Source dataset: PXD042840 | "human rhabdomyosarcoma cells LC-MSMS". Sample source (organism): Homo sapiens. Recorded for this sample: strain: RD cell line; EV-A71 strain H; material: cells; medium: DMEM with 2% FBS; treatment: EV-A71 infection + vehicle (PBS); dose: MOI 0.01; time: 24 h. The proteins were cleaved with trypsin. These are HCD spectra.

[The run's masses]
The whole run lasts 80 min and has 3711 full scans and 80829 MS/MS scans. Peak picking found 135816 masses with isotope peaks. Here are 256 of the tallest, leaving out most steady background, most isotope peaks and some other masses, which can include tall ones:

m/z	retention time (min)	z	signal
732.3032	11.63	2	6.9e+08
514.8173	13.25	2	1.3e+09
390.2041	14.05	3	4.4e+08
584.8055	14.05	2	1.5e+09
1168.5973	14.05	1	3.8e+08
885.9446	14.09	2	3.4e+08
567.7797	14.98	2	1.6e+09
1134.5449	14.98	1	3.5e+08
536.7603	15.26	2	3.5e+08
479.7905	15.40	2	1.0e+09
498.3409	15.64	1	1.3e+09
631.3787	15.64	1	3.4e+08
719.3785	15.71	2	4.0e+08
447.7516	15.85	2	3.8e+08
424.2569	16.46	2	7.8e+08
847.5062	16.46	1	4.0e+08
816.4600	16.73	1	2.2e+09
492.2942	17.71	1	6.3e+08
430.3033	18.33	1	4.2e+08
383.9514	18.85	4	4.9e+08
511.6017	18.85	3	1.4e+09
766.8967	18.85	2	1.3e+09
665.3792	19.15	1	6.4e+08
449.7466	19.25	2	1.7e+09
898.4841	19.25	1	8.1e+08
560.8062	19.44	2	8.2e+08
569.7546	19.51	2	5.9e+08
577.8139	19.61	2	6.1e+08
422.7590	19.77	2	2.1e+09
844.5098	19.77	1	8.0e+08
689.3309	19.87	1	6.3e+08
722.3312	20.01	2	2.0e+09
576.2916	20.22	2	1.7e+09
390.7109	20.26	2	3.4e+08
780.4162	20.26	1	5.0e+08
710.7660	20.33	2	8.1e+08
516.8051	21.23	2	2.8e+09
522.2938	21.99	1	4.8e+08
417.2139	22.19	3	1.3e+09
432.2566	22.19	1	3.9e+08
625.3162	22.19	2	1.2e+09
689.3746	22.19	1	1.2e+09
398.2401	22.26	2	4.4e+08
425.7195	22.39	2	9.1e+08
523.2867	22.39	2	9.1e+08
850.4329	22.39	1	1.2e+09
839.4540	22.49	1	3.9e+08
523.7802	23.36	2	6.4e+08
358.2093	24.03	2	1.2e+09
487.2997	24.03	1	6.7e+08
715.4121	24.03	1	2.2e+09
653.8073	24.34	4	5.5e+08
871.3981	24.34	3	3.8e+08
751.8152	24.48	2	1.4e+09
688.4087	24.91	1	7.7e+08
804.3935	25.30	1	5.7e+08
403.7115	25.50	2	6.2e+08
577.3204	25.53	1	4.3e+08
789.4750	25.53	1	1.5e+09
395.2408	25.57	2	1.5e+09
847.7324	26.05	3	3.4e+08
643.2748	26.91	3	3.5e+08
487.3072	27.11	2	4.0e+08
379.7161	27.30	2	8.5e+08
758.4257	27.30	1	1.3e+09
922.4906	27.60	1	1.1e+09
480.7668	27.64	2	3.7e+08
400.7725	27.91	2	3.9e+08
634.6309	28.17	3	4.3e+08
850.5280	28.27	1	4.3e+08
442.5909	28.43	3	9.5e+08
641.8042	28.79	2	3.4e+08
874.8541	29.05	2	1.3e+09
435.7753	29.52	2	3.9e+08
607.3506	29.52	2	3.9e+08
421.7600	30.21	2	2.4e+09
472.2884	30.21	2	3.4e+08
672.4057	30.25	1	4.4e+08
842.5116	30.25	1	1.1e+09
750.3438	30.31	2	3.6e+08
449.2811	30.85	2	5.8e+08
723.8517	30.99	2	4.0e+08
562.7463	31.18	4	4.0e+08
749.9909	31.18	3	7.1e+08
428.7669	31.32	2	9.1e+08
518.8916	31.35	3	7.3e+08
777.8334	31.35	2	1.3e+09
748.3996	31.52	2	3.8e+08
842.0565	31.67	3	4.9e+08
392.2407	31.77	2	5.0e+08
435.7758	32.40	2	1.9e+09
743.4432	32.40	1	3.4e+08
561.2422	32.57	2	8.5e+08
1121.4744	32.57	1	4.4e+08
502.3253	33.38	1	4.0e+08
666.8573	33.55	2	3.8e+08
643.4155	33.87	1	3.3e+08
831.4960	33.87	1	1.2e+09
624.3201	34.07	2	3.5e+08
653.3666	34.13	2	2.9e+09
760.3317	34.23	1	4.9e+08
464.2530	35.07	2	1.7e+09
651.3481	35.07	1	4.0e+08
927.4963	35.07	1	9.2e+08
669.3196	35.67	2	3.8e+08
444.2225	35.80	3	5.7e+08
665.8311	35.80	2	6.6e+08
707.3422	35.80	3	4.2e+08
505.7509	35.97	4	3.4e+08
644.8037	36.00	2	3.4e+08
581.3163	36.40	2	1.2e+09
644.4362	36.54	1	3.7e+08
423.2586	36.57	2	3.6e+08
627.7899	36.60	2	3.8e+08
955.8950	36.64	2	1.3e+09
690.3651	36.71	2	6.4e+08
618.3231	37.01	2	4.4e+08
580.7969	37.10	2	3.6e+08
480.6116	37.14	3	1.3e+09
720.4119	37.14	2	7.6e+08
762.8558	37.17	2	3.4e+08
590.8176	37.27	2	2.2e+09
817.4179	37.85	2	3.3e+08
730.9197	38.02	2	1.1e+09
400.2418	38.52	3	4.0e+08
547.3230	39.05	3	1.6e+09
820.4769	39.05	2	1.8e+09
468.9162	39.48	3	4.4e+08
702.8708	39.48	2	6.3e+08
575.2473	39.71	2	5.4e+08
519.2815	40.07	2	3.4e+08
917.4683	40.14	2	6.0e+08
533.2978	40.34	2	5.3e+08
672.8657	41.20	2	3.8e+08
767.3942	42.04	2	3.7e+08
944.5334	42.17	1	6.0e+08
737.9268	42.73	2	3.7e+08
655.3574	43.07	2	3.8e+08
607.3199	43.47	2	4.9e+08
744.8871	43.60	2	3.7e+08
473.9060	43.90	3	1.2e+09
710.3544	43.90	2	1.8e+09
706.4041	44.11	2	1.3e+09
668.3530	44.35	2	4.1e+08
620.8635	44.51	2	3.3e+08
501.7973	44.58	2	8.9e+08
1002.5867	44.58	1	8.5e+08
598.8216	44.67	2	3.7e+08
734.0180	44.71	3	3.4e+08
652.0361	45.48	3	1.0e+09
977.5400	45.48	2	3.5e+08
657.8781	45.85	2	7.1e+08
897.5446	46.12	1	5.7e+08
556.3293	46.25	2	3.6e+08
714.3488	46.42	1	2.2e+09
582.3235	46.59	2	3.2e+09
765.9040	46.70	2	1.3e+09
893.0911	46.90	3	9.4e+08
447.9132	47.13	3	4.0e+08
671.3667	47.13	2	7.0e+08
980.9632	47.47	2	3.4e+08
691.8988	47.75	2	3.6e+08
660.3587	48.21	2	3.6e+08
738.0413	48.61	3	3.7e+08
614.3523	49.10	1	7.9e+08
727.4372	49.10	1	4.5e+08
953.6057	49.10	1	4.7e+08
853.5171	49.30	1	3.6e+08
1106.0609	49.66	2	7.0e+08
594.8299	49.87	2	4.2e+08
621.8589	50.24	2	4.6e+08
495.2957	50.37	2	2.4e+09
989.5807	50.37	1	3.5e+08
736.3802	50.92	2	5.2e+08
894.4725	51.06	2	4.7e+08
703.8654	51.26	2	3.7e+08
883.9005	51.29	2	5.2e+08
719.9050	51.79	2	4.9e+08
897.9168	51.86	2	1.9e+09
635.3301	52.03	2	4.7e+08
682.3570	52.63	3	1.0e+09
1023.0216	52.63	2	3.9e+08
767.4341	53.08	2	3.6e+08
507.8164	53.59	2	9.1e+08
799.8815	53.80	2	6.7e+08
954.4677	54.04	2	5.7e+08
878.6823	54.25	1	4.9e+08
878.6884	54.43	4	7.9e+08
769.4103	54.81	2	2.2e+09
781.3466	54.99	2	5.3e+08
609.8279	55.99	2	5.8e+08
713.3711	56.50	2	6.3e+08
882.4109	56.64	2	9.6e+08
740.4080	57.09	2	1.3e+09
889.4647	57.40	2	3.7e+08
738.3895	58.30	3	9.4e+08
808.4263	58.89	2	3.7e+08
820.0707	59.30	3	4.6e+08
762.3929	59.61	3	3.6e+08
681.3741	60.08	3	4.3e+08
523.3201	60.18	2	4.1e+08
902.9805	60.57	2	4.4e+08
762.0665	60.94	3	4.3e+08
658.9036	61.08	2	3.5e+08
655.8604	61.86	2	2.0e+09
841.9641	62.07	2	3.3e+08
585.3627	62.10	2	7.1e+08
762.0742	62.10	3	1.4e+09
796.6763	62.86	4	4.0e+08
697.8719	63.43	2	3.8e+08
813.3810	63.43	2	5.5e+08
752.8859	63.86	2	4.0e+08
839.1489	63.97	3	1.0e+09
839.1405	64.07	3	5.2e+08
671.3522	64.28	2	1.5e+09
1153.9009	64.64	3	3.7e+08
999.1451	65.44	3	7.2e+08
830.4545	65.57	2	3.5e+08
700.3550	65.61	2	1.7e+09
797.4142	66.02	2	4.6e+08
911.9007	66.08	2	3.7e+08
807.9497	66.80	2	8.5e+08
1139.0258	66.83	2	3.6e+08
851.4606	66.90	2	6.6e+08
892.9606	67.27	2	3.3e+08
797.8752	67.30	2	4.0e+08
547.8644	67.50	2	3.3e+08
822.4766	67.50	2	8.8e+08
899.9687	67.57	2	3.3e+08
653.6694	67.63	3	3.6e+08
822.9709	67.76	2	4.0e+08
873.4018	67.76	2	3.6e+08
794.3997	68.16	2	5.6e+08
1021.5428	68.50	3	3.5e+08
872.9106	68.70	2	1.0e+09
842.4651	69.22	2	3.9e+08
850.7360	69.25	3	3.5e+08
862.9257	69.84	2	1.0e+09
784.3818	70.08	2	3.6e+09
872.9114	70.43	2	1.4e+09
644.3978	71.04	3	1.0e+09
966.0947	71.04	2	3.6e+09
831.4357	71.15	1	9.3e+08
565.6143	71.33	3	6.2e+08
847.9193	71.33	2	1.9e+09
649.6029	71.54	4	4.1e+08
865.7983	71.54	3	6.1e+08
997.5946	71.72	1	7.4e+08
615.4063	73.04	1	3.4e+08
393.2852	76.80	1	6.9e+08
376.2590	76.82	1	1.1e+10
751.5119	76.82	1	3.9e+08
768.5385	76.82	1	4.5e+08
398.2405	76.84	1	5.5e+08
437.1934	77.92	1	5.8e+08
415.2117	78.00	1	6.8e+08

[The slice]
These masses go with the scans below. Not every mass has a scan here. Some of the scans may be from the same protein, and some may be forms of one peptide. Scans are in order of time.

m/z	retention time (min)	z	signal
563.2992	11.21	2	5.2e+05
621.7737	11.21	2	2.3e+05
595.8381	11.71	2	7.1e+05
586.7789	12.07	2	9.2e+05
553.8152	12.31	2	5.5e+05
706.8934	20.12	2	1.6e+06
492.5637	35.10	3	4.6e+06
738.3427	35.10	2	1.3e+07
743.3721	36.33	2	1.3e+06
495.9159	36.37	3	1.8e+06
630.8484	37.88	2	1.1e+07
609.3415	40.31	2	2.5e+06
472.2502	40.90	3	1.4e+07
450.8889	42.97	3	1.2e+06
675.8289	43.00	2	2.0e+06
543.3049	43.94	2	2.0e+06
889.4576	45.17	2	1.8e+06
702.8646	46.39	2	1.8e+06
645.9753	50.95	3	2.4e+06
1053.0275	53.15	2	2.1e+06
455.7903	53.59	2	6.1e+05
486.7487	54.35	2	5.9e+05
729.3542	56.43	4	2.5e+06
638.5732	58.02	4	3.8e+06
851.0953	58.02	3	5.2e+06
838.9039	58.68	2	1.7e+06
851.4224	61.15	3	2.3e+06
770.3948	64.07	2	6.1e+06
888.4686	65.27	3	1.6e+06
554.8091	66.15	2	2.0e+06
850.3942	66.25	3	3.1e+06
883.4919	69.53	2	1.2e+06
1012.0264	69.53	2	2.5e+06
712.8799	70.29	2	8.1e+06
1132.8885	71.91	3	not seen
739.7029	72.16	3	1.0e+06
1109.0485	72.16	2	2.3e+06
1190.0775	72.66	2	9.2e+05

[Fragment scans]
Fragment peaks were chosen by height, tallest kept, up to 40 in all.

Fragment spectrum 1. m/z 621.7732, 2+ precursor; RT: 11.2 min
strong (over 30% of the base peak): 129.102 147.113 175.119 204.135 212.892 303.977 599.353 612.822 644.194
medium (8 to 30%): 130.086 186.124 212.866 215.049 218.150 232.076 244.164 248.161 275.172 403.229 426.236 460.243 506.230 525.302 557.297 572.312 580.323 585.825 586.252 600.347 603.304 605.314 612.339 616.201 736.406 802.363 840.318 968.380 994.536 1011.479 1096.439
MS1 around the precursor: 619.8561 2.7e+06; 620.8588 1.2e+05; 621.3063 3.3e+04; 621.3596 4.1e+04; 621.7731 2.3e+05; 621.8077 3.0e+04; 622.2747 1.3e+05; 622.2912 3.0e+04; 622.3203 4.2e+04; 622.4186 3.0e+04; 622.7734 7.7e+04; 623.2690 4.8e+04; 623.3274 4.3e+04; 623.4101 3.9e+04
Fragment annotation:
- 147.113: y1 +K
- 204.135: y2 +G
- 275.172: y3 +A
- 403.229: y5 +GA
- 599.353: y7 +PV
- 736.406: y8 +H
- 1011.479: y10 +DC(+57.02)
- 506.230: y10++
- 586.252: y11++ +C(+57.02)
- 232.076: b2 +AC(+57.02)
- 644.194: b5 +DC(+57.02)H
- 840.318: b7 +PV
- 968.380: b9 +GA
- 1096.439: b11 +AG
- 129.102: y1-H2O
- 130.086: y1-NH3
- 186.124: y2-H2O
- 616.201: a5
Interpretation: AC(+57.02)DC(+57.02)HPVGAAGK
Confidence: firm, 99%
From: Netrin-1 (NTN1, O95631) (or a close relative)

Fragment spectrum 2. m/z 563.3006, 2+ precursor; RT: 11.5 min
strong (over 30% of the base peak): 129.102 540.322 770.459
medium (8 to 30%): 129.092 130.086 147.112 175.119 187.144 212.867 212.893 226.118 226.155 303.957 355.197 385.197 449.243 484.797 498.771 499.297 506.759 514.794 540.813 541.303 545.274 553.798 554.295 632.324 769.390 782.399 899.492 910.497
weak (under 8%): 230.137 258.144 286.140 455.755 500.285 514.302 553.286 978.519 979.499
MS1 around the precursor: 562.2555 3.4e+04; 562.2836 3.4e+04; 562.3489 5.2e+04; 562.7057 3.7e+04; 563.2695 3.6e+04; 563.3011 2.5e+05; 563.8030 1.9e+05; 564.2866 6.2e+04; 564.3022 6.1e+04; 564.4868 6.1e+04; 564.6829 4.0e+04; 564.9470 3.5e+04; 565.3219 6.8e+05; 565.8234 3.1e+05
Fragment annotation: no assignments
Interpretation: no confident match

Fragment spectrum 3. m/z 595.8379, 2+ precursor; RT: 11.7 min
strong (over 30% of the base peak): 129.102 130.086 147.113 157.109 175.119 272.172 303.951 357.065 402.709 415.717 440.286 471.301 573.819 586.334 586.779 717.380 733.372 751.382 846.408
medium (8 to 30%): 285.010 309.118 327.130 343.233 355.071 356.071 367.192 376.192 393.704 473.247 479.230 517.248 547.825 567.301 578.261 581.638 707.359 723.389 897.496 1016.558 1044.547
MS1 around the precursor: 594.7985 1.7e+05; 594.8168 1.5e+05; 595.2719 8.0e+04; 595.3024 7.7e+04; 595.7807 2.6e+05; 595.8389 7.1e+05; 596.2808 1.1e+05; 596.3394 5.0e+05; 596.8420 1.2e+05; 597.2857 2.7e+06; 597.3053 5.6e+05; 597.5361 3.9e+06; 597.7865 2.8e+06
Fragment annotation:
- 147.113: y1 +K
- 343.233: y3 +PV
- 440.286: y4 +P
- 897.496: y9
- 751.382: b7
- 376.192: b7++
- 473.247: b9++ +PP
- 1044.547: b10 +V
- 129.102: y1-H2O
- 130.086: y1-NH3
- 1016.558: y10-H2O
- 733.372: b7-H2O
- 367.192: b7-H2O++
- 415.717: b8-H2O++
- 723.389: a7
Interpretation: RHPTGTTPPVK
Confidence: firm, 99%
From: Paired amphipathic helix protein Sin3a (SIN3A, Q96ST3)

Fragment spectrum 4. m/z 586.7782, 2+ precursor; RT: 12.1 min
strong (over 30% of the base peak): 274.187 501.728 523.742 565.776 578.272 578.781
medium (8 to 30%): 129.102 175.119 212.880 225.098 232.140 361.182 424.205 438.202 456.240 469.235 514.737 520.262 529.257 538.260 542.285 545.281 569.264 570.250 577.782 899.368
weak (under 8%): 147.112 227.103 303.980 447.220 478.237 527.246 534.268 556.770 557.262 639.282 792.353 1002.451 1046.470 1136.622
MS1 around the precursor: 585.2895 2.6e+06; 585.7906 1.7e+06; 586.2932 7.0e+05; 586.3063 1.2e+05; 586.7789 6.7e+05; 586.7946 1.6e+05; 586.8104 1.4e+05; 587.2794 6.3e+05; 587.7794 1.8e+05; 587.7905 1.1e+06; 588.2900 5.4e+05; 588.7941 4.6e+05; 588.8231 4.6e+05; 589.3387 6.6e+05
Fragment annotation:
- 175.119: y1 +R
- 274.187: y2 +V
- 534.268: y4 +ME
- 792.353: y6 +EE
- 225.098: b2 +SH
- 639.282: b5 +REE
- 899.368: b7 +ME
Interpretation: SHREEMEVR
Confidence: firm, 99%
From: Core-binding factor subunit beta (CBFB, Q13951)

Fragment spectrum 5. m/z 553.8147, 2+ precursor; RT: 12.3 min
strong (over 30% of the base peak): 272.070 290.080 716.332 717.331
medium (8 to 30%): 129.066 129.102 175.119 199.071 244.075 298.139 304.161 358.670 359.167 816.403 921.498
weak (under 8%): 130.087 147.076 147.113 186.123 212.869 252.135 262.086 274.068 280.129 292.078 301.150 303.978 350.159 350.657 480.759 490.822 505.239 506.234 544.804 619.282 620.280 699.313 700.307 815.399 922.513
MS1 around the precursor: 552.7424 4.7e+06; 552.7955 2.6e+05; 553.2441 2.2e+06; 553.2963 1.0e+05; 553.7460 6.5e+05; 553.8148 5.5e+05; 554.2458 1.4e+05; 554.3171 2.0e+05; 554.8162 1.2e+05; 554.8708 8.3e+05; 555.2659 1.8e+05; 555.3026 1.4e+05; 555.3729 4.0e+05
Fragment annotation:
- 147.113: y1 +K
- 298.139: y2 +E(+21.98)
- 921.498: y8
- 186.123: b2 +GK
- 301.150: b3 +D
- 480.759: b9++
- 129.102: y1-H2O
- 130.087: y1-NH3
- 280.129: y2-H2O
- 544.804: prec-H2O++
Interpretation: GKDIGKPIEK and a sodium ion in place of a proton (+21.982 Da), position not fixed by the fragments
Confidence: tentative, 40%
From: Endothelial differentiation-related factor 1 (EDF1, O60869), if the peptide is right

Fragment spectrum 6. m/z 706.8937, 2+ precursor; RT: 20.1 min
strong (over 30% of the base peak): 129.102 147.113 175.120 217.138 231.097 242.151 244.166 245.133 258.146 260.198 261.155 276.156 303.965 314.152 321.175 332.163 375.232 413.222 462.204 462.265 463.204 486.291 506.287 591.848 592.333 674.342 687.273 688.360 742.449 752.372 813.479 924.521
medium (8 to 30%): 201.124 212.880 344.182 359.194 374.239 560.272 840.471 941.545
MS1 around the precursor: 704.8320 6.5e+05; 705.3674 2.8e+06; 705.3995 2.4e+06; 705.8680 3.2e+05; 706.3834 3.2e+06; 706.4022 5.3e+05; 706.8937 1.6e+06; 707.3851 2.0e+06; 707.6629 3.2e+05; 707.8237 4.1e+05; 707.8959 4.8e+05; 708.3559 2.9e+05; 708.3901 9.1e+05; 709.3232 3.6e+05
Fragment annotation:
- 147.113: y1 +K
- 260.198: y2 +L
- 486.291: y4 +PE
- 742.449: y7 +GAK
- 813.479: y8 +A
- 941.545: y9 +Q
- 591.848: y11++ +LQ
- 231.097: b2 +TE
- 344.182: b3 +L
- 129.102: y1-H2O
- 924.521: y9-NH3
- 462.265: y9-H2O++
Interpretation: TELQQAGAKPELK
Confidence: firm, 99%
From: Transcription factor SOX-8 (SOX8, P57073)

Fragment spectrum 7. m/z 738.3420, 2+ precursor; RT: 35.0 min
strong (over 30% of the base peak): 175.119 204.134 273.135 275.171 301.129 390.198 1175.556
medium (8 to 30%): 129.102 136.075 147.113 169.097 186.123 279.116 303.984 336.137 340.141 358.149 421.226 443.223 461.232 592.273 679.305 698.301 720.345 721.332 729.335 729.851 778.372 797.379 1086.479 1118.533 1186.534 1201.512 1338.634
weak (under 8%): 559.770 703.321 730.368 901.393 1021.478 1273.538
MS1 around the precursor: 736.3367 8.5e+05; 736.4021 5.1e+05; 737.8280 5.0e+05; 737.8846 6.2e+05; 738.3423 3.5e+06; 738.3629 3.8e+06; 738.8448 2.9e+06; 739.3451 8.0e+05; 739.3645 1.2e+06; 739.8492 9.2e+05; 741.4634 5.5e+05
Fragment annotation:
- 147.113: y1 +K
- 204.134: y2 +G
- 275.171: y3 +A
- 390.198: y4 +N(+0.98)
- 461.232: y5 +A
- 592.273: y6 +M
- 679.305: y7 +S
- 778.372: y8 +V
- 1021.478: y10 +GW
- 1118.533: y11 +P
- 559.770: y11++
- 1175.556: y12 +G
- 1338.634: y13 +Y
- 301.129: b2 +HY
- 358.149: b3 +G
- 698.301: b6 +PGW
- 797.379: b7 +V
- 1086.479: b10 +SMA
- 1201.512: b11 +N(+0.98)
- 129.102: y1-H2O
- 186.123: y2-H2O
- 340.141: b3-H2O
- 273.135: a2
- 729.335: prec-H2O++
- 136.075: imm Y
Interpretation: HYGPGWVSMAN(+0.98)AGK
Confidence: firm, 99%
From: Peptidyl-prolyl cis-trans isomerase B (PPIB, P23284)

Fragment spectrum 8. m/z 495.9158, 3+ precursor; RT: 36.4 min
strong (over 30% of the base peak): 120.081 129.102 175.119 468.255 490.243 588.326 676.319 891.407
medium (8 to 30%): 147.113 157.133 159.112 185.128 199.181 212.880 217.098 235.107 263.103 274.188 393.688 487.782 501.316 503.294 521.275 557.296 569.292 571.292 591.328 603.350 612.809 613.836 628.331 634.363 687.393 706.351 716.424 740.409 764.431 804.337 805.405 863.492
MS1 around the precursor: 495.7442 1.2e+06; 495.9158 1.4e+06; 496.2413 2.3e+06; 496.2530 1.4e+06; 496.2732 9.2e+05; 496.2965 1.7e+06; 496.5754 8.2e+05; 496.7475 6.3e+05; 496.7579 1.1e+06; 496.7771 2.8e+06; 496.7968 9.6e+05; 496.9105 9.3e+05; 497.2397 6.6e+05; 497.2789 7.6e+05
Fragment annotation:
- 175.119: y1 +R
- 274.188: y2 +V
- 603.350: y5 +LSE
- 740.409: y6 +H
- 490.243: prec-NH3+++
Interpretation: MGQGMGAIHLSEVR
Confidence: good, 90%
From: Isoform 3 of Lysyl oxidase homolog 3 (LOXL3, P58215-3) (or a close relative)

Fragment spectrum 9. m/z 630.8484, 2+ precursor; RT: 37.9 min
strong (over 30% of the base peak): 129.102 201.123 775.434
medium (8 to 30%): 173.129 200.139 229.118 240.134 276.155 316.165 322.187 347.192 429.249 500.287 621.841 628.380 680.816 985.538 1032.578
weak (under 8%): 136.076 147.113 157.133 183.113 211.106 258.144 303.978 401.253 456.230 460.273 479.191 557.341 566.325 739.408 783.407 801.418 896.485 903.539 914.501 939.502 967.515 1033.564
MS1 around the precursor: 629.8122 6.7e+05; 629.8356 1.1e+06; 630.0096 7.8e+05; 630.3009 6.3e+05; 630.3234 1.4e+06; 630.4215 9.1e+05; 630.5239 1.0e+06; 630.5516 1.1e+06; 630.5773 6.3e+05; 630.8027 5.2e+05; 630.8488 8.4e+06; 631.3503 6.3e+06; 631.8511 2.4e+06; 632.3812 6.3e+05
Fragment annotation:
- 276.155: y2 +KE
- 347.192: y3 +A
- 460.273: y4 +I
- 775.434: y7 +PFA
- 903.539: y8 +K
- 1032.578: y9 +E
- 566.325: y10++ +V
- 229.118: b2 +EV
- 801.418: b7
- 914.501: b8 +I
- 985.538: b9 +A
- 258.144: y2-H2O
- 211.106: b2-H2O
- 783.407: b7-H2O
- 896.485: b8-H2O
- 967.515: b9-H2O
- 201.123: a2
- 621.841: prec-H2O++
- 200.139: AK internal
- 316.165: PFA internal
- 429.249: PFAI internal
- 500.287: PFAIA internal
- 628.380: PFAIAK internal
Interpretation: EVEKPFAIAKE
Confidence: firm, 99%
From: Peptidyl-prolyl cis-trans isomerase B (PPIB, P23284)

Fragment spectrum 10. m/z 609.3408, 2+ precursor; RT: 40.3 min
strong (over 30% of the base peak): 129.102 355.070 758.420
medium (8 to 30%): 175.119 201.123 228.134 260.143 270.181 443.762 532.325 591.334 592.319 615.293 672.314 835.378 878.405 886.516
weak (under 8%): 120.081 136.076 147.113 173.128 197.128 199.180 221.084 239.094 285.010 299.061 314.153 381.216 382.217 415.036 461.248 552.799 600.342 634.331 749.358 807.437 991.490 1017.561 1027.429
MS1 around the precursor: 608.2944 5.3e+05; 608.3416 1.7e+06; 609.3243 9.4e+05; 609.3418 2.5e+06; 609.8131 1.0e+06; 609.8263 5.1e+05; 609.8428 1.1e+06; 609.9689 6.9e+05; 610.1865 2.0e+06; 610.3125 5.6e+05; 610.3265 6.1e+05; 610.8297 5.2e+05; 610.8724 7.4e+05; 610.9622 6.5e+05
Fragment annotation:
- 175.119: y1 +R
- 532.325: y4 +PLF
- 758.420: y6 +PE
- 886.516: y7 +K
- 443.762: y7++
- 1017.561: y8 +M
- 552.799: y9++ +S
- 201.123: b2 +LS
- 314.153: b3-H2O
- 173.128: a2
- 120.081: imm F
Interpretation: LSMKPEPLFR
Confidence: firm, 99%
From: Microtubule-associated protein 1B (MAP1B, P46821)

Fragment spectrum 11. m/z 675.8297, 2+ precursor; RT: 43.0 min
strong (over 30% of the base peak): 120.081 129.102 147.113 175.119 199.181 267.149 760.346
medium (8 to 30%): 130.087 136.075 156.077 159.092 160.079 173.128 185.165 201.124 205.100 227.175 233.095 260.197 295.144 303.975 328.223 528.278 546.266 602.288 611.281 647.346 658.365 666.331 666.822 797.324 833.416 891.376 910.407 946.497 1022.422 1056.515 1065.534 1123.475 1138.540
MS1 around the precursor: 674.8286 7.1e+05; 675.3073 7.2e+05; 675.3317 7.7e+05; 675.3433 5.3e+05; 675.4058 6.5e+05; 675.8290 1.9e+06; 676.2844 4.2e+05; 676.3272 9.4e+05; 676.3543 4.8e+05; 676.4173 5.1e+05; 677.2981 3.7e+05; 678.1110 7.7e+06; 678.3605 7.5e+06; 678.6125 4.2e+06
Fragment annotation:
- 147.113: y1 +K
- 260.197: y2 +I
- 1056.515: y9
- 602.288: y10++ +F
- 295.144: b2 +FF
- 129.102: y1-H2O
- 130.087: y1-NH3
- 267.149: a2
- 666.822: prec-H2O++
- 120.081: imm F
- 159.092: imm W
Interpretation: FFGTEDHAWIK
Confidence: good, 85%
From: Cytokine-like nuclear factor N-PAC (GLYR1, Q49A26)
Probable second peptide in the scan: LLTMMPTEEER, 2+, precursor 675.33. Ions: y1 175.119, b2 227.175, b3 328.223, y6 760.346, y8 1022.422, y9 1123.475

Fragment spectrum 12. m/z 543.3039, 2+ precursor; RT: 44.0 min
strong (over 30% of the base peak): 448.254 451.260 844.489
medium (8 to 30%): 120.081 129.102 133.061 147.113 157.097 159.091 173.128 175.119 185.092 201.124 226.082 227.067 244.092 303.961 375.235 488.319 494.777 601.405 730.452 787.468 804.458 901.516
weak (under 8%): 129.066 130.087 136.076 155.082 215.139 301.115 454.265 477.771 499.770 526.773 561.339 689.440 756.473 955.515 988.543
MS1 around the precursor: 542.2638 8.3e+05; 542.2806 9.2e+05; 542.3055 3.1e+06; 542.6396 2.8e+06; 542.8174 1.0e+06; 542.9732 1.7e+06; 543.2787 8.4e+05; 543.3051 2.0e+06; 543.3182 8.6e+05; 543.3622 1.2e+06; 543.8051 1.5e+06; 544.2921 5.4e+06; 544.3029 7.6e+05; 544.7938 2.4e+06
Fragment annotation:
- 147.113: y1 +K
- 448.254: y4 +PGF
- 561.339: y5 +L
- 689.440: y6 +K
- 804.458: y7 +D
- 901.516: y8 +P
- 451.260: y8++
- 988.543: y9 +S
- 494.777: y9++
- 185.092: b2 +PS
- 129.102: y1-H2O
- 130.087: y1-NH3
- 157.097: a2
- 454.265: PDKL internal
- 120.081: imm F
Interpretation: PSPDKLPGFK
Confidence: firm, 99%
From: Ubiquitin-like modifier-activating enzyme 1 (UBA1, P22314)

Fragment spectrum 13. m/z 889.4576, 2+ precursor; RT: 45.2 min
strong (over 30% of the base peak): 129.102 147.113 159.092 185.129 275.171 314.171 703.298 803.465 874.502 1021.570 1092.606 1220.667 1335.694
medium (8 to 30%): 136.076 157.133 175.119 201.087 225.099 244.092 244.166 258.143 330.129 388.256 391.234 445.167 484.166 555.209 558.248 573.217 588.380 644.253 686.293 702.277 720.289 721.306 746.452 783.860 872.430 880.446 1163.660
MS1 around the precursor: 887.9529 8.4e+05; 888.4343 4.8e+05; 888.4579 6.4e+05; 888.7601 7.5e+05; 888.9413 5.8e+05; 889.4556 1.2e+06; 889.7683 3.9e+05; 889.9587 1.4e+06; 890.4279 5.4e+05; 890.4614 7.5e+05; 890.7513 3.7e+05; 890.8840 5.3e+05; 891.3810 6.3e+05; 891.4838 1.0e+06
Fragment annotation:
- 147.113: y1 +K
- 275.171: y2 +Q
- 388.256: y3 +I
- 588.380: y5 +SL
- 746.452: y7 +GT
- 803.465: y8 +G
- 874.502: y9 +A
- 1021.570: y10 +F
- 1092.606: y11 +A
- 1163.660: y12 +A
- 1220.667: y13 +G
- 1335.694: y14 +N(+0.98)
- 185.129: b2 +IA
- 314.171: b3 +E
- 558.248: b5 +EN(+0.98)
- 686.293: b7 +GA
- 129.102: y1-H2O
- 258.143: y2-NH3
- 157.133: a2
- 880.446: prec-H2O++
- 201.087: AE internal
- 244.092: N(+0.98)GA internal
- 330.129: AEE internal
Interpretation: IAEEN(+0.98)GAAFAGGTSLIQK
Confidence: firm, 99%
From: Large ribosomal subunit protein uL1m (MRPL1, Q9BYD6)

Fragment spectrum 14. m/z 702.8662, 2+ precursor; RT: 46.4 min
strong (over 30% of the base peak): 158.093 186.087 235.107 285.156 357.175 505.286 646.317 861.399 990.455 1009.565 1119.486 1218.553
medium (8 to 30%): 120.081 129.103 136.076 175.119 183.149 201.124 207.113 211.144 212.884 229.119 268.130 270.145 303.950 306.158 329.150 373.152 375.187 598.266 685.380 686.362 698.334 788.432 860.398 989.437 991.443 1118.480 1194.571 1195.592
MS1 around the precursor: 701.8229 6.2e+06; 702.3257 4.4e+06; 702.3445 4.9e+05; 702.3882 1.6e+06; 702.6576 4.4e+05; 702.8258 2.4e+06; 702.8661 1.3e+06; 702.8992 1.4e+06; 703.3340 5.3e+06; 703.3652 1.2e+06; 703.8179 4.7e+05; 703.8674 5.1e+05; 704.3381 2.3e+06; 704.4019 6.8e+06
Fragment annotation:
- 175.119: y1 +R
- 788.432: y7
- 1194.571: y11
- 646.317: y12++ +P
- 211.144: b2 +LP
- 158.093: y1-NH3
- 183.149: a2
- 120.081: imm F
Interpretation: LPGFSDSNVIEAR
Confidence: good, 90%
From: Isoform 3 of Lysyl oxidase homolog 3 (LOXL3, P58215-3)
Probable second peptide in the scan: NAVEEYVYEMR, 2+, precursor 701.82. Ions: b2 186.087, b3 285.156, y2 306.158, y4 598.266, y6 860.398, y7 989.437, y8 1118.480

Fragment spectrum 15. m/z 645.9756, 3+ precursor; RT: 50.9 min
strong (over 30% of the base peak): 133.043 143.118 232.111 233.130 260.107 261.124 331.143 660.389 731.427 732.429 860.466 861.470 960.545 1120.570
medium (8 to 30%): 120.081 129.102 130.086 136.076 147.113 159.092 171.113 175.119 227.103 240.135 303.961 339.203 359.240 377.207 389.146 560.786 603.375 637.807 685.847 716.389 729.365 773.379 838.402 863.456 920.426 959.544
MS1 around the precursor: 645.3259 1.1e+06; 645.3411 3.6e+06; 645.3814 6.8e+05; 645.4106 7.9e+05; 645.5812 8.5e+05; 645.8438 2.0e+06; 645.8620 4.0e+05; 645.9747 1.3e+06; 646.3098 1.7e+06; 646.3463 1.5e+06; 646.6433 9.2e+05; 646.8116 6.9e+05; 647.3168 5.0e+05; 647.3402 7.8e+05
Fragment annotation:
- 147.113: y1 +K
- 377.207: y3 +TE
- 603.375: y5 +IL
- 863.456: y7 +EM
- 685.847: y11++
- 729.365: y12++ +S
- 838.402: y14++ +MS
- 261.124: b2 +PY
- 129.102: y1-H2O
- 130.086: y1-NH3
- 233.130: a2
- 133.043: imm C(cam)
- 136.076: imm Y
Interpretation: PYMSSPC(+57.02)HIEMILTEK
Confidence: good, 90%
From: Large ribosomal subunit protein uL22 (RPL17, P18621)

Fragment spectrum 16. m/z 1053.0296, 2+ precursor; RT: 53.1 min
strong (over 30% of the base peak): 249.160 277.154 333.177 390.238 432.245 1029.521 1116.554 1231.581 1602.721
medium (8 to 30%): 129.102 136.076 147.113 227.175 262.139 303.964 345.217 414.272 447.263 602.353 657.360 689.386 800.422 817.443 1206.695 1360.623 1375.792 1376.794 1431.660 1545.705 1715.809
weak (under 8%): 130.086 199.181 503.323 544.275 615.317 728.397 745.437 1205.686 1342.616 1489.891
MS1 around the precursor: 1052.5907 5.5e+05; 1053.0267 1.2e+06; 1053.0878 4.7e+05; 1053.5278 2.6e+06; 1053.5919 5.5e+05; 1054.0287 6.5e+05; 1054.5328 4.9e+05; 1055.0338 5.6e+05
Fragment annotation:
- 147.113: y1 +K
- 262.139: y2 +D
- 333.177: y3 +A
- 432.245: y4 +V
- 602.353: y6 +GI
- 689.386: y7 +S
- 817.443: y8 +Q
- 1029.521: y10 +PD
- 1116.554: y11 +S
- 1231.581: y12 +D
- 1360.623: y13 +E
- 1431.660: y14 +A
- 1545.705: y15 +N
- 1602.721: y16 +G
- 1715.809: y17 +L
- 277.154: b2 +YL
- 390.238: b3 +L
- 503.323: b4 +L
- 129.102: y1-H2O
- 130.086: y1-NH3
- 800.422: y8-NH3
- 1342.616: y13-H2O
- 657.360: b6-NH3
- 728.397: b7-NH3
- 249.160: a2
- 199.181: LL-CO internal
- 227.175: LL internal
- 136.076: imm Y
Interpretation: YLLLGNAEDSPDQSGIVADK
Confidence: firm, 99%
From: Netrin-1 (NTN1, O95631)

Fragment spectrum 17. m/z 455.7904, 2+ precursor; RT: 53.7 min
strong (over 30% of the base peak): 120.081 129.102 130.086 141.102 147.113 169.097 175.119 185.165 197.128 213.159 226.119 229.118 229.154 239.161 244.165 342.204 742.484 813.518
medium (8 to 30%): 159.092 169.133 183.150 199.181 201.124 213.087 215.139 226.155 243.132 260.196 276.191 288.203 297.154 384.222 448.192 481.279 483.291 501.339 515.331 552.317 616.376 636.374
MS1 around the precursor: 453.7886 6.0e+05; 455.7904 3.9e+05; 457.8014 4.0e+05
Fragment annotation:
- 147.113: y1 +K
- 260.196: y2 +L
- 501.339: y5 +AAV
- 742.484: y8 +GAL
- 813.518: y9 +A
- 169.097: b2 +PA
- 226.119: b3 +G
- 297.154: b4 +A
- 481.279: b6 +LA
- 552.317: b7 +A
- 129.102: y1-H2O
- 130.086: y1-NH3
- 141.102: a2
Interpretation: PAGALAAVLK
Confidence: firm, 99%
From: Deoxyhypusine synthase (DHPS, P49366)

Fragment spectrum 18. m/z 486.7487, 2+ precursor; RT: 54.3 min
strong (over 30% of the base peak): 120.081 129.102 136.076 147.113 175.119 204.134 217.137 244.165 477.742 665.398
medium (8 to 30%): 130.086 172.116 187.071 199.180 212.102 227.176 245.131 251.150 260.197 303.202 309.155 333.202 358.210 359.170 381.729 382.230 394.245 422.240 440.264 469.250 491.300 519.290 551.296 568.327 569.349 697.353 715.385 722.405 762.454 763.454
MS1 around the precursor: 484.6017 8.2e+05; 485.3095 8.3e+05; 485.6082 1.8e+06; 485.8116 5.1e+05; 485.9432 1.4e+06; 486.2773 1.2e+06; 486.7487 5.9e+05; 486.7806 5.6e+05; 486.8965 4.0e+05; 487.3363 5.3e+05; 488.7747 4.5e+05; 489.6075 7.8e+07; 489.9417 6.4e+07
Fragment annotation:
- 147.113: y1 +K
- 204.134: y2 +G
- 303.202: y3 +V
- 440.264: y4 +H
- 568.327: y5 +Q
- 715.385: y6 +F
- 187.071: b2 +EG
- 129.102: y1-H2O
- 130.086: y1-NH3
- 551.296: y5-NH3
- 477.742: prec-H2O++
- 120.081: imm F
Interpretation: EGAFQHVGK
Confidence: firm, 99%
From: Elongation factor 1-gamma (EEF1G, P26641)

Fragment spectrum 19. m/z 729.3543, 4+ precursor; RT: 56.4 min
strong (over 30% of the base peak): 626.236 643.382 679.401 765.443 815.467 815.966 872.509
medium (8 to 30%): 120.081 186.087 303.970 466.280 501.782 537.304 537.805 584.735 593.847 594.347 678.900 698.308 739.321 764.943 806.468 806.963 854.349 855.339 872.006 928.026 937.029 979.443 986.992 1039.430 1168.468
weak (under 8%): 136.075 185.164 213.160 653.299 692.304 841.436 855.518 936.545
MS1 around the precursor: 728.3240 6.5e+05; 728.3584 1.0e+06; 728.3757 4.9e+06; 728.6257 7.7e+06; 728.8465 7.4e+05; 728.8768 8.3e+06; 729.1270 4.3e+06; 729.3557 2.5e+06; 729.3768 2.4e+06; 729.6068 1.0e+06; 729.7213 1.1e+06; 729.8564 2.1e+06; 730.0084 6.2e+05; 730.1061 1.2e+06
Fragment annotation: no assignments
Interpretation: unknown

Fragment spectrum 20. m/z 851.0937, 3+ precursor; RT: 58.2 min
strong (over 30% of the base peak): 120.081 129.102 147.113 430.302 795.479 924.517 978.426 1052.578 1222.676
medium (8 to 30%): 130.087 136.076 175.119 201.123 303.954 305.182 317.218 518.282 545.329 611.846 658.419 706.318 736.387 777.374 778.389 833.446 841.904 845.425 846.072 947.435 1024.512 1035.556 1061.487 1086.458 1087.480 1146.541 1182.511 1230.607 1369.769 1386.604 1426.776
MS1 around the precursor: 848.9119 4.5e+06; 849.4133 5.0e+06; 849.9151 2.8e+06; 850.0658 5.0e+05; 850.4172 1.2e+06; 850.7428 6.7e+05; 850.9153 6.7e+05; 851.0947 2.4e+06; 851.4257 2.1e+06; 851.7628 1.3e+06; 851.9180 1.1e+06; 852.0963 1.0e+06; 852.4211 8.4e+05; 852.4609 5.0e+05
Fragment annotation:
- 147.113: y1 +K
- 317.218: y3 +GI
- 430.302: y4 +L
- 545.329: y5 +D
- 658.419: y6 +I
- 795.479: y7 +H
- 924.517: y8 +E
- 1052.578: y9 +Q
- 1222.676: y11 +GI
- 611.846: y11++
- 1369.769: y12 +F
- 1426.776: y13 +G
- 1024.512: y19++
- 706.318: b6
- 978.426: b9 +TGN
- 1182.511: b11 +FG
- 1386.604: b13 +FG
- 947.435: b17++
- 1061.487: b19++ +ID
- 1146.541: b21++ +LG
- 129.102: y1-H2O
- 130.087: y1-NH3
- 1035.556: y9-NH3
- 518.282: y9-NH3++
- 845.425: prec-NH3+++
- 120.081: imm F
Interpretation: KNNFSDTGNFGFGIQEHIDLGIK
Confidence: firm, 99%
From: Large ribosomal subunit protein uL5 (RPL11, P62913)

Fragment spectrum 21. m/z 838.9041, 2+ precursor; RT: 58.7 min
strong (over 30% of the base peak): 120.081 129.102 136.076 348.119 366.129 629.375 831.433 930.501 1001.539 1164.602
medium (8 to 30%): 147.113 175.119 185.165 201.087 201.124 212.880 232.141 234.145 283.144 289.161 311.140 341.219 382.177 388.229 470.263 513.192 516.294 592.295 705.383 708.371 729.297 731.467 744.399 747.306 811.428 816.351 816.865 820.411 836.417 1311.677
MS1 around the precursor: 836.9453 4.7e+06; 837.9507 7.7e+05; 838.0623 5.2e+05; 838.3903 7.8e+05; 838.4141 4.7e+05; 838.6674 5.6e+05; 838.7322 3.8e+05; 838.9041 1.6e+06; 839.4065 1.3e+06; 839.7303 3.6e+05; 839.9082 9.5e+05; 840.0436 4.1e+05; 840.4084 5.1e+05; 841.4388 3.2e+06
Fragment annotation:
- 175.119: y1 +R
- 232.141: y2 +G
- 289.161: y3 +G
- 388.229: y4 +V
- 516.294: y5 +Q
- 629.375: y6 +L
- 744.399: y7 +D
- 831.433: y8 +S
- 930.501: y9 +V
- 1001.539: y10 +A
- 1164.602: y11 +Y
- 1311.677: y12 +F
- 366.129: b3 +DSY
- 513.192: b4 +F
- 747.306: b6 +YA
- 348.119: b3-H2O
- 729.297: b6-H2O
- 283.144: YF-CO internal
- 311.140: YF internal
- 341.219: LQV internal
- 382.177: FYA internal
- 120.081: imm F
- 136.076: imm Y
Interpretation: DSYFYAVSDLQVGGR
Confidence: firm, 99%
From: Netrin-1 (NTN1, O95631)

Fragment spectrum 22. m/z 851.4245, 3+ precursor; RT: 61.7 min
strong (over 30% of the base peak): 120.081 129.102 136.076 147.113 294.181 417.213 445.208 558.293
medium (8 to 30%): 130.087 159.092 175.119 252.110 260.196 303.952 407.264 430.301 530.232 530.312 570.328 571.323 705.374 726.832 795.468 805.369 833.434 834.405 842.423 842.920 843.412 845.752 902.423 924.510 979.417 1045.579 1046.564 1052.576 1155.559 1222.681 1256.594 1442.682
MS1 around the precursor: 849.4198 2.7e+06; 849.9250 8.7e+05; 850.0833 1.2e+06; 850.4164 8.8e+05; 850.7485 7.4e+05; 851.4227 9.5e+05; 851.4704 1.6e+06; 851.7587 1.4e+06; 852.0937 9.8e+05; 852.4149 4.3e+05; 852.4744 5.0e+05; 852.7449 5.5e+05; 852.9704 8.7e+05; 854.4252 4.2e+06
Fragment annotation:
- 147.113: y1 +K
- 260.196: y2 +I
- 430.301: y4 +LG
- 795.468: y7 +HID
- 924.510: y8 +E
- 1052.576: y9 +Q
- 1222.681: y11 +GI
- 1155.559: y21++
- 979.417: b9
- 129.102: y1-H2O
- 130.087: y1-NH3
- 705.374: y13-NH3++
- 845.752: prec-NH3+++
- 120.081: imm F
Interpretation: KNNFSDTGN(+0.98)FGFGIQEHIDLGIK
Confidence: tentative, 40%
Lower-ranked matches: KNN(+0.98)FSDTGNFGFGIQEHIDLGIK [speculative, 30%]; KN(+0.98)NFSDTGNFGFGIQEHIDLGIK [speculative, 10%]
From: Large ribosomal subunit protein uL5 (RPL11, P62913)

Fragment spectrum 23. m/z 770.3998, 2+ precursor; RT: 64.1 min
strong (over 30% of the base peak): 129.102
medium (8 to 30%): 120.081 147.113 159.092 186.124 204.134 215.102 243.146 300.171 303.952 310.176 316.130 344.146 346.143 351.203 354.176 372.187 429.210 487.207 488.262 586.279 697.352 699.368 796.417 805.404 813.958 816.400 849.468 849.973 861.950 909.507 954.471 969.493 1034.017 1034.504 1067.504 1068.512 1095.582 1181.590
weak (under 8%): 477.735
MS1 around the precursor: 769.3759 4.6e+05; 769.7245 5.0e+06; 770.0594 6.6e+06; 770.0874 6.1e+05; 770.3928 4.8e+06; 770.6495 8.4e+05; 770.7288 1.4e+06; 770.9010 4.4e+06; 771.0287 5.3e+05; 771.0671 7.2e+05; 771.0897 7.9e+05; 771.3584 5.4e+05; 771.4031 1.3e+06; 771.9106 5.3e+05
Fragment annotation:
- 147.113: y1 +K
- 310.176: y2 +Y
- 697.352: y7
- 796.417: y8 +V
- 909.507: y9 +I
- 1095.582: y10 +W
- 215.102: b2 +VD
- 346.143: b3 +M
- 129.102: y1-H2O
- 159.092: imm W
Interpretation: VDMVWIVGGSSVYK
Confidence: firm, 99%
From: Dihydrofolate reductase (DHFR, P00374)

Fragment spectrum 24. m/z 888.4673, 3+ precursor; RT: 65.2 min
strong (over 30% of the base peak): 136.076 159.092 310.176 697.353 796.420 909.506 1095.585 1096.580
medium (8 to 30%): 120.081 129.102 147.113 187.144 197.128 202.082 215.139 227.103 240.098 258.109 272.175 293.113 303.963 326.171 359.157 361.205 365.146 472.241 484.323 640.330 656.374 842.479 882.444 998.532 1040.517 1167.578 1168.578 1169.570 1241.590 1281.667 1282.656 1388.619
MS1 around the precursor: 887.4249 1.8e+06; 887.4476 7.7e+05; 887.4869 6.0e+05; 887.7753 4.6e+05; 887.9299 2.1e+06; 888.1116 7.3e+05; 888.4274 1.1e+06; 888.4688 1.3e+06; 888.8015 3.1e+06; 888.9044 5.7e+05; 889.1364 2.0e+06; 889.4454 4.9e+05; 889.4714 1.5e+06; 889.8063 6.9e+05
Compared with scan 23, the neutral mass is about 1123.60 Da heavier. The peaks in common include scan 23's y1, y2, y7, y8, y9 and y10.
Fragment annotation:
- 147.113: y1 +K
- 310.176: y2 +Y
- 640.330: y6
- 697.353: y7 +G
- 796.420: y8 +V
- 909.506: y9 +I
- 1095.585: y10 +W
- 1096.580: y20++
- 215.139: b2 +LT
- 472.241: b4 +EQ
- 129.102: y1-H2O
- 197.128: b2-H2O
- 326.171: b3-H2O
- 187.144: a2
- 202.082: GGS internal
- 227.103: PE internal
- 240.098: EQ-H2O internal
- 258.109: EQ internal
- 359.157: TEQ internal
- 136.076: imm Y
- 159.092: imm W
Interpretation: LTEQPELANKVDMVWIVGGSSVYK
Confidence: good, 90%
From: Dihydrofolate reductase (DHFR, P00374)

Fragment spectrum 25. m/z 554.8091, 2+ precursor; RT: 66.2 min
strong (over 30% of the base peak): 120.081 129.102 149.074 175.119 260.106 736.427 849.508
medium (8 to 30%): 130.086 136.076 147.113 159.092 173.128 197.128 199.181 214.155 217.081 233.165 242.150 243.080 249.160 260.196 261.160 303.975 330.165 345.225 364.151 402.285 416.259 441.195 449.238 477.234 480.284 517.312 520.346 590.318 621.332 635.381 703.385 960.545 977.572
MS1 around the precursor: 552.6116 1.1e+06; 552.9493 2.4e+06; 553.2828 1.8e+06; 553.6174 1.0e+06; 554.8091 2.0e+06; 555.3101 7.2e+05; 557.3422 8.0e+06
Fragment annotation:
- 147.113: y1 +K
- 260.196: y2 +L
- 520.346: y4 +FI
- 635.381: y5 +D
- 736.427: y6 +T
- 849.508: y7 +L
- 977.572: y8 +Q
- 260.106: b2 +MQ
- 129.102: y1-H2O
- 130.086: y1-NH3
- 416.259: y7-H2O++
- 960.545: y8-NH3
- 480.284: y8-H2O++
- 243.080: b2-NH3
- 214.155: QL-CO internal
- 217.081: TD internal
- 233.165: FI-CO internal
- 242.150: QL internal
- 261.160: FI internal
- 330.165: LTD internal
- 364.151: TDF internal
- 477.234: LTDF internal
- 120.081: imm F
Interpretation: MQLTDFILK
Confidence: firm, 99%
From: Large ribosomal subunit protein eL14 (RPL14, P50914)

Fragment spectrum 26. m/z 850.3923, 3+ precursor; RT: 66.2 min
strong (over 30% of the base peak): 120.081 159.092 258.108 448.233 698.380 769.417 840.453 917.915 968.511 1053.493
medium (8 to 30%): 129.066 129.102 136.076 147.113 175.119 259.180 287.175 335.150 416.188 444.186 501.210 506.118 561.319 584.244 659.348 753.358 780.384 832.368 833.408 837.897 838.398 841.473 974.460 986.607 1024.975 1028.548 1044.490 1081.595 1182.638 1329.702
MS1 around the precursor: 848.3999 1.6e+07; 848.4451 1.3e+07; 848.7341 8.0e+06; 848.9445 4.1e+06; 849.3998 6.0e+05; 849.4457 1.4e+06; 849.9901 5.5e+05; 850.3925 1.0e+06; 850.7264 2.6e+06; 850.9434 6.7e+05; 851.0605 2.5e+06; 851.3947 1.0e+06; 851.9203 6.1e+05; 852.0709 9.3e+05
Fragment annotation:
- 175.119: y1 +R
- 335.150: y2 +C(+57.02)
- 448.233: y3 +L
- 561.319: y4 +I
- 698.380: y5 +H
- 769.417: y6 +A
- 840.453: y7 +A
- 968.511: y8 +Q
- 1081.595: y9 +L
- 1182.638: y10 +T
- 1329.702: y11 +F
- 780.384: y13++ +DD
- 837.897: y14++ +D
- 917.915: y15++ +C(+57.02)
- 974.460: y16++ +I
- 1024.975: y17++ +T
- 1053.493: y18++ +G
- 129.066: b2 +AG
- 258.108: b3 +E
- 444.186: b4 +W
- 501.210: b5 +G
- 1044.490: y18-H2O++
- 584.244: b6-H2O
- 506.118: C(+57.02)DDD internal
- 120.081: imm F
- 159.092: imm W
- 838.398: y14++ M+1
Interpretation: AGEWGTIC(+57.02)DDDFTLQAAHILC(+57.02)R
Confidence: firm, 99%
From: Isoform 3 of Lysyl oxidase homolog 3 (LOXL3, P58215-3) (or a close relative)

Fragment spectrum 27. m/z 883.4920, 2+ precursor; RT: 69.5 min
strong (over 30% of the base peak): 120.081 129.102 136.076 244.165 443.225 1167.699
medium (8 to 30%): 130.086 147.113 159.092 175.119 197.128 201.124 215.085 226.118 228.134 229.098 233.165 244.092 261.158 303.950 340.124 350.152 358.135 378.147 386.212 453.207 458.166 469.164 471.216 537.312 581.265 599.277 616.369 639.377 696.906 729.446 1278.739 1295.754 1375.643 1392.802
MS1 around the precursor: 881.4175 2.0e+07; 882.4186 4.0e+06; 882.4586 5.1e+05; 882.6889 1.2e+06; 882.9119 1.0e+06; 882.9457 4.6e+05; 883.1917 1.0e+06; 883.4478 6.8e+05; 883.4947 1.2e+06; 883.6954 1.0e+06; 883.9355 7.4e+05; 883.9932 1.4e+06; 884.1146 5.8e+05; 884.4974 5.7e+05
Fragment annotation:
- 147.113: y1 +K
- 244.165: y2 +P
- 616.369: y6
- 729.446: y7 +I
- 1167.699: y11
- 1295.754: y12 +Q
- 244.092: b3 +GN(+0.98)A
- 358.135: b5 +GG
- 471.216: b6 +I
- 599.277: b7 +Q
- 129.102: y1-H2O
- 130.086: y1-NH3
- 1278.739: y12-NH3
- 639.377: y12-H2O++
- 340.124: b5-H2O
- 453.207: b6-H2O
- 581.265: b7-H2O
- 443.225: a6
- 201.124: IS internal
- 226.118: QP internal
- 228.134: GGI internal
Interpretation: GN(+0.98)AGGIQPDLLISLTAPK
Confidence: good, 90%
From: NAD(P)H-hydrate epimerase (NAXE, Q8NCW5)

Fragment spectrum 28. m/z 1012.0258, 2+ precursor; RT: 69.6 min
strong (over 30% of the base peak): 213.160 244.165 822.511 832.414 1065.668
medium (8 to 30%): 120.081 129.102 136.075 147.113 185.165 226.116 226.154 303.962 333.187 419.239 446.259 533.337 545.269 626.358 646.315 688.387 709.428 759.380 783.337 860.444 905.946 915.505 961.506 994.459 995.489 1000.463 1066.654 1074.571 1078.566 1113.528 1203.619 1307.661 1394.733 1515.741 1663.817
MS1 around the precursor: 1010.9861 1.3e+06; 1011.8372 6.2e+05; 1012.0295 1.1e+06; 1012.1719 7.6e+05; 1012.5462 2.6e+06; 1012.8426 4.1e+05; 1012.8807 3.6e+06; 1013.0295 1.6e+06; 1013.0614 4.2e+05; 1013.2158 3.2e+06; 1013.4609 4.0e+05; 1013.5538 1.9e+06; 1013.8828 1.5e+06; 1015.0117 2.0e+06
Fragment annotation:
- 147.113: y1 +K
- 446.259: y4 +GLE
- 688.387: y6 +LE
- 915.505: y8 +NI
- 1078.566: y9 +Y
- 1307.661: y11 +TQ
- 1394.733: y12 +S
- 1663.817: y15 +PGN(+0.98)
- 832.414: y15++
- 905.946: y16++ +F
- 213.160: b2 +VL
- 129.102: y1-H2O
- 185.165: a2
- 120.081: imm F
- 136.075: imm Y
Interpretation: VLFPGN(+0.98)STQYNILEGLEK
Confidence: good, 95%
From: Microtubule-associated protein 1B (MAP1B, P46821)

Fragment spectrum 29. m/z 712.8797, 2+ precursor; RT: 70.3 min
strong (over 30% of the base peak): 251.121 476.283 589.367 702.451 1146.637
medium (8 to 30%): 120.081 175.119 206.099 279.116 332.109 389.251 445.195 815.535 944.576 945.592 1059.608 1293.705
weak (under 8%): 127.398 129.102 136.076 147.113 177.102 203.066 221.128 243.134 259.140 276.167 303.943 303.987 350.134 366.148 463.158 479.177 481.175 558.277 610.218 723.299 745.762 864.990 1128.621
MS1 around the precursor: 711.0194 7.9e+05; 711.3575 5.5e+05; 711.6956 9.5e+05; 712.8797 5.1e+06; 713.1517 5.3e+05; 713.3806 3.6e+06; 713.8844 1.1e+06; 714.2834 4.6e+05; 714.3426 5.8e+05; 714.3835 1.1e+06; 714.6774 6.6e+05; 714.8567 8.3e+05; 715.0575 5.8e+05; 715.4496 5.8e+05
Fragment annotation:
- 175.119: y1 +R
- 276.167: y2 +T
- 389.251: y3 +L
- 476.283: y4 +S
- 589.367: y5 +L
- 702.451: y6 +L
- 815.535: y7 +I
- 944.576: y8 +E
- 1059.608: y9 +D
- 1146.637: y10 +S
- 1293.705: y11 +F
- 279.116: b2 +MF
- 366.148: b3 +S
- 481.175: b4 +D
- 610.218: b5 +E
- 723.299: b6 +I
- 259.140: y2-NH3
- 1128.621: y10-H2O
- 251.121: a2
- 203.066: SD internal
- 243.134: EI internal
- 332.109: SDE internal
- 350.134: FSD internal
- 445.195: SDEI internal
- 479.177: FSDE internal
- 120.081: imm F
Interpretation: MFSDEILLSLTR
Confidence: firm, 99%
From: Protein O-glucosyltransferase 3 (POGLUT3, Q7Z4H8)

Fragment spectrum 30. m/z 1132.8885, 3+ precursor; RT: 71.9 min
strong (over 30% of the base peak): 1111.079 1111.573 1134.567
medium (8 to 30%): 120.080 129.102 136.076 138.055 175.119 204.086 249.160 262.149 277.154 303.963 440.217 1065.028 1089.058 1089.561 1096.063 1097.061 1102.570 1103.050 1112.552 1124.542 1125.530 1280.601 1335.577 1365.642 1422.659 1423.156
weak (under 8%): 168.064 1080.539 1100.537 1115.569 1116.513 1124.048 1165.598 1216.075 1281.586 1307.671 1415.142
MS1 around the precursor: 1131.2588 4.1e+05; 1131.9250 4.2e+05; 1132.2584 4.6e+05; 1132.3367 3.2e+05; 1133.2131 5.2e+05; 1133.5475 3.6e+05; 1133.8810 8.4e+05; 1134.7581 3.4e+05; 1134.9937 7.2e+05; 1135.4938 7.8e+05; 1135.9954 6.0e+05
Fragment annotation:
- 175.119: y1 +R
- 1065.028: y20++
- 1100.537: y21++ +A
- 1216.075: y23++ +C(+57.02)A
- 1280.601: y24++ +E
- 1365.642: y26++ +GI
- 1422.659: y27++ +N
- 277.154: b2 +LY
- 440.217: b3 +Y
- 249.160: a2
- 136.076: imm Y
- 1423.156: y27++ M+1
Interpretation: LYYLNGIEC(+57.02)AASAMEMSAIAAHN(+0.98)AALLAYHR
Confidence: tentative, 55%
From: Prenylcysteine oxidase 1 (PCYOX1, Q9UHG3), if the peptide is right

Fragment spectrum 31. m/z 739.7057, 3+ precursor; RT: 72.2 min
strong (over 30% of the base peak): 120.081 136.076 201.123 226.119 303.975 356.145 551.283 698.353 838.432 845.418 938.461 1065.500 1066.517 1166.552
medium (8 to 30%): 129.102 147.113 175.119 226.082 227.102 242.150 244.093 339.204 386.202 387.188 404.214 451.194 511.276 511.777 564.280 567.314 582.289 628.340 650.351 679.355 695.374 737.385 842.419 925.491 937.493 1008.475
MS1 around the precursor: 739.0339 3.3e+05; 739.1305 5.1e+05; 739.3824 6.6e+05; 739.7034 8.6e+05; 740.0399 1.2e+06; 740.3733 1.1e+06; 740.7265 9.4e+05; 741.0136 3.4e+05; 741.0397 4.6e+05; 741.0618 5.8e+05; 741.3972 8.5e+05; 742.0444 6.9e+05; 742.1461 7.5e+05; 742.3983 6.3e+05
Fragment annotation:
- 147.113: y1 +K
- 404.214: y3 +QE
- 551.283: y4 +F
- 698.353: y5 +F
- 845.418: y6 +F
- 1008.475: y7 +Y
- 1065.500: y8 +G
- 1166.552: y9 +T
- 244.093: b2 +EN
- 582.289: b5 +PQL
- 695.374: b6 +L
- 938.461: b9 +DAG
- 129.102: y1-H2O
- 386.202: y3-H2O
- 387.188: y3-NH3
- 226.082: b2-H2O
- 451.194: b4-H2O
- 564.280: b5-H2O
- 226.119: PQ internal
- 242.150: QL internal
- 339.204: PQL internal
- 567.314: PQLLD internal
- 120.081: imm F
- 136.076: imm Y
Interpretation: ENPQLLDAGITGYFFFQEK
Confidence: firm, 99%
From: Protein O-glucosyltransferase 3 (POGLUT3, Q7Z4H8)

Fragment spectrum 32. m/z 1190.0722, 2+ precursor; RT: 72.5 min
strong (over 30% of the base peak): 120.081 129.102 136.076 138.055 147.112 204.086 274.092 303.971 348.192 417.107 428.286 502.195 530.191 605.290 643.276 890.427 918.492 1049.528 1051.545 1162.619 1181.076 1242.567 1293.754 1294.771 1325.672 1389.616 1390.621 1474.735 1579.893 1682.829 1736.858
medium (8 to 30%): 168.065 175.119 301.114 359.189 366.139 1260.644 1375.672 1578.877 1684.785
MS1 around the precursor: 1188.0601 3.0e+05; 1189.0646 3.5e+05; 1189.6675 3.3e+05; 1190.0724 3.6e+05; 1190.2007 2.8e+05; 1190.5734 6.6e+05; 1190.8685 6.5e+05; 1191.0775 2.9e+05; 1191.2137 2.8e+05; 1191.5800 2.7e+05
Fragment annotation:
- 147.112: y1 +K
- 605.290: y6
- 918.492: y9 +SLI
- 1049.528: y10 +M
- 1162.619: y11 +I
- 1325.672: y12 +Y
- 1682.829: y15 +NNE
- 348.192: b3 +ALY
- 129.102: y1-H2O
- 1181.076: prec-H2O++
- 301.114: DNA internal
- 136.076: imm Y
Interpretation: ALYYWNNEYIMSLISDNAAK
Confidence: good, 90%
From: Serine/threonine-protein phosphatase 2A 56 kDa regulatory subunit gamma isoform (PPP2R5C, Q13362)

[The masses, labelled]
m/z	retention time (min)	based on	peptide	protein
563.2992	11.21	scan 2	unassigned	-
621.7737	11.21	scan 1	AC(+57.02)DC(+57.02)HPVGAAGK	NTN1 (or a close relative)
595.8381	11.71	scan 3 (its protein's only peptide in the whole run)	RHPTGTTPPVK	SIN3A (rests on one peptide)
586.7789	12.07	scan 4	SHREEMEVR	CBFB
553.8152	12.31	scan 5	GKDIGKPIEK plus a sodium ion in place of a proton (+21.982 Da), site not determined (only a guess)	EDF1, if the peptide is right
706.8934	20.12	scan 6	TELQQAGAKPELK	SOX8
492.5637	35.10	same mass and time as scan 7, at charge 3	HYGPGWVSMAN(+0.98)AGK	PPIB
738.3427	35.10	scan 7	HYGPGWVSMAN(+0.98)AGK	PPIB
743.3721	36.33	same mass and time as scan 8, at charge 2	MGQGMGAIHLSEVR	LOXL3 (or a close relative)
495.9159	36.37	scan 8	MGQGMGAIHLSEVR	LOXL3 (or a close relative)
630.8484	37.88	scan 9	EVEKPFAIAKE	PPIB
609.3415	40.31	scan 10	LSMKPEPLFR	MAP1B
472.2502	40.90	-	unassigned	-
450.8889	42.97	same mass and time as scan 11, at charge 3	FFGTEDHAWIK	GLYR1
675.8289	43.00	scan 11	FFGTEDHAWIK	GLYR1
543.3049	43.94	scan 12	PSPDKLPGFK	UBA1
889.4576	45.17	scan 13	IAEEN(+0.98)GAAFAGGTSLIQK	MRPL1
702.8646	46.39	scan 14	LPGFSDSNVIEAR	LOXL3
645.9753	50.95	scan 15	PYMSSPC(+57.02)HIEMILTEK	RPL17
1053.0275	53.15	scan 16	YLLLGNAEDSPDQSGIVADK	NTN1
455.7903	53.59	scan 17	PAGALAAVLK	DHPS
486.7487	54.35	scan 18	EGAFQHVGK	EEF1G
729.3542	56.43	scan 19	unassigned	-
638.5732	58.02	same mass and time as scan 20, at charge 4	KNNFSDTGNFGFGIQEHIDLGIK	RPL11
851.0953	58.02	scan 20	KNNFSDTGNFGFGIQEHIDLGIK	RPL11
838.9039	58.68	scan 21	DSYFYAVSDLQVGGR	NTN1
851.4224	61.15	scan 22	KNNFSDTGN(+0.98)FGFGIQEHIDLGIK (site uncertain)	RPL11
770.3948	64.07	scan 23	VDMVWIVGGSSVYK	DHFR
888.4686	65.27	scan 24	LTEQPELANKVDMVWIVGGSSVYK	DHFR
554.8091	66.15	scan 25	MQLTDFILK	RPL14
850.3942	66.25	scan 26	AGEWGTIC(+57.02)DDDFTLQAAHILC(+57.02)R	LOXL3 (or a close relative)
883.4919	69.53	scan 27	GN(+0.98)AGGIQPDLLISLTAPK	NAXE
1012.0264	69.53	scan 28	VLFPGN(+0.98)STQYNILEGLEK	MAP1B
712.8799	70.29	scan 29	MFSDEILLSLTR	POGLUT3
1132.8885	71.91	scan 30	LYYLNGIEC(+57.02)AASAMEMSAIAAHN(+0.98)AALLAYHR (uncertain)	PCYOX1, if the peptide is right
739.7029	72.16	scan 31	ENPQLLDAGITGYFFFQEK	POGLUT3
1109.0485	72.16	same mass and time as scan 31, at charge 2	ENPQLLDAGITGYFFFQEK	POGLUT3
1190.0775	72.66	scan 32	ALYYWNNEYIMSLISDNAAK	PPP2R5C

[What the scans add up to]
- Scans 1, 16 and 21: 3 peptides of Netrin-1 (NTN1, O95631). These scans cover residues 270-284, 403-414 and 555-574 of its 604 residues. 1 of the peptides could also come from a close relative.
- Scans 7 and 9: 2 peptides of Peptidyl-prolyl cis-trans isomerase B (PPIB, P23284). These scans cover residues 132-145 and 206-216 of its 216 residues.
- Scans 8, 14 and 26: 3 peptides of Isoform 3 of Lysyl oxidase homolog 3 (LOXL3, P58215-3). These scans cover residues 63-84, 149-161 and 217-230 of its 608 residues. 2 of the peptides could also come from a close relative.
- Scans 10 and 28: 2 peptides of Microtubule-associated protein 1B (MAP1B, P46821). These scans cover residues 391-400 and 487-504 of its 2468 residues.
- Scans 23 and 24: 2 peptides of Dihydrofolate reductase (DHFR, P00374). These scans cover residues 100-123 of its 187 residues.
- Scans 29 and 31: 2 peptides of Protein O-glucosyltransferase 3 (POGLUT3, Q7Z4H8). These scans cover residues 216-227 and 331-349 of its 507 residues.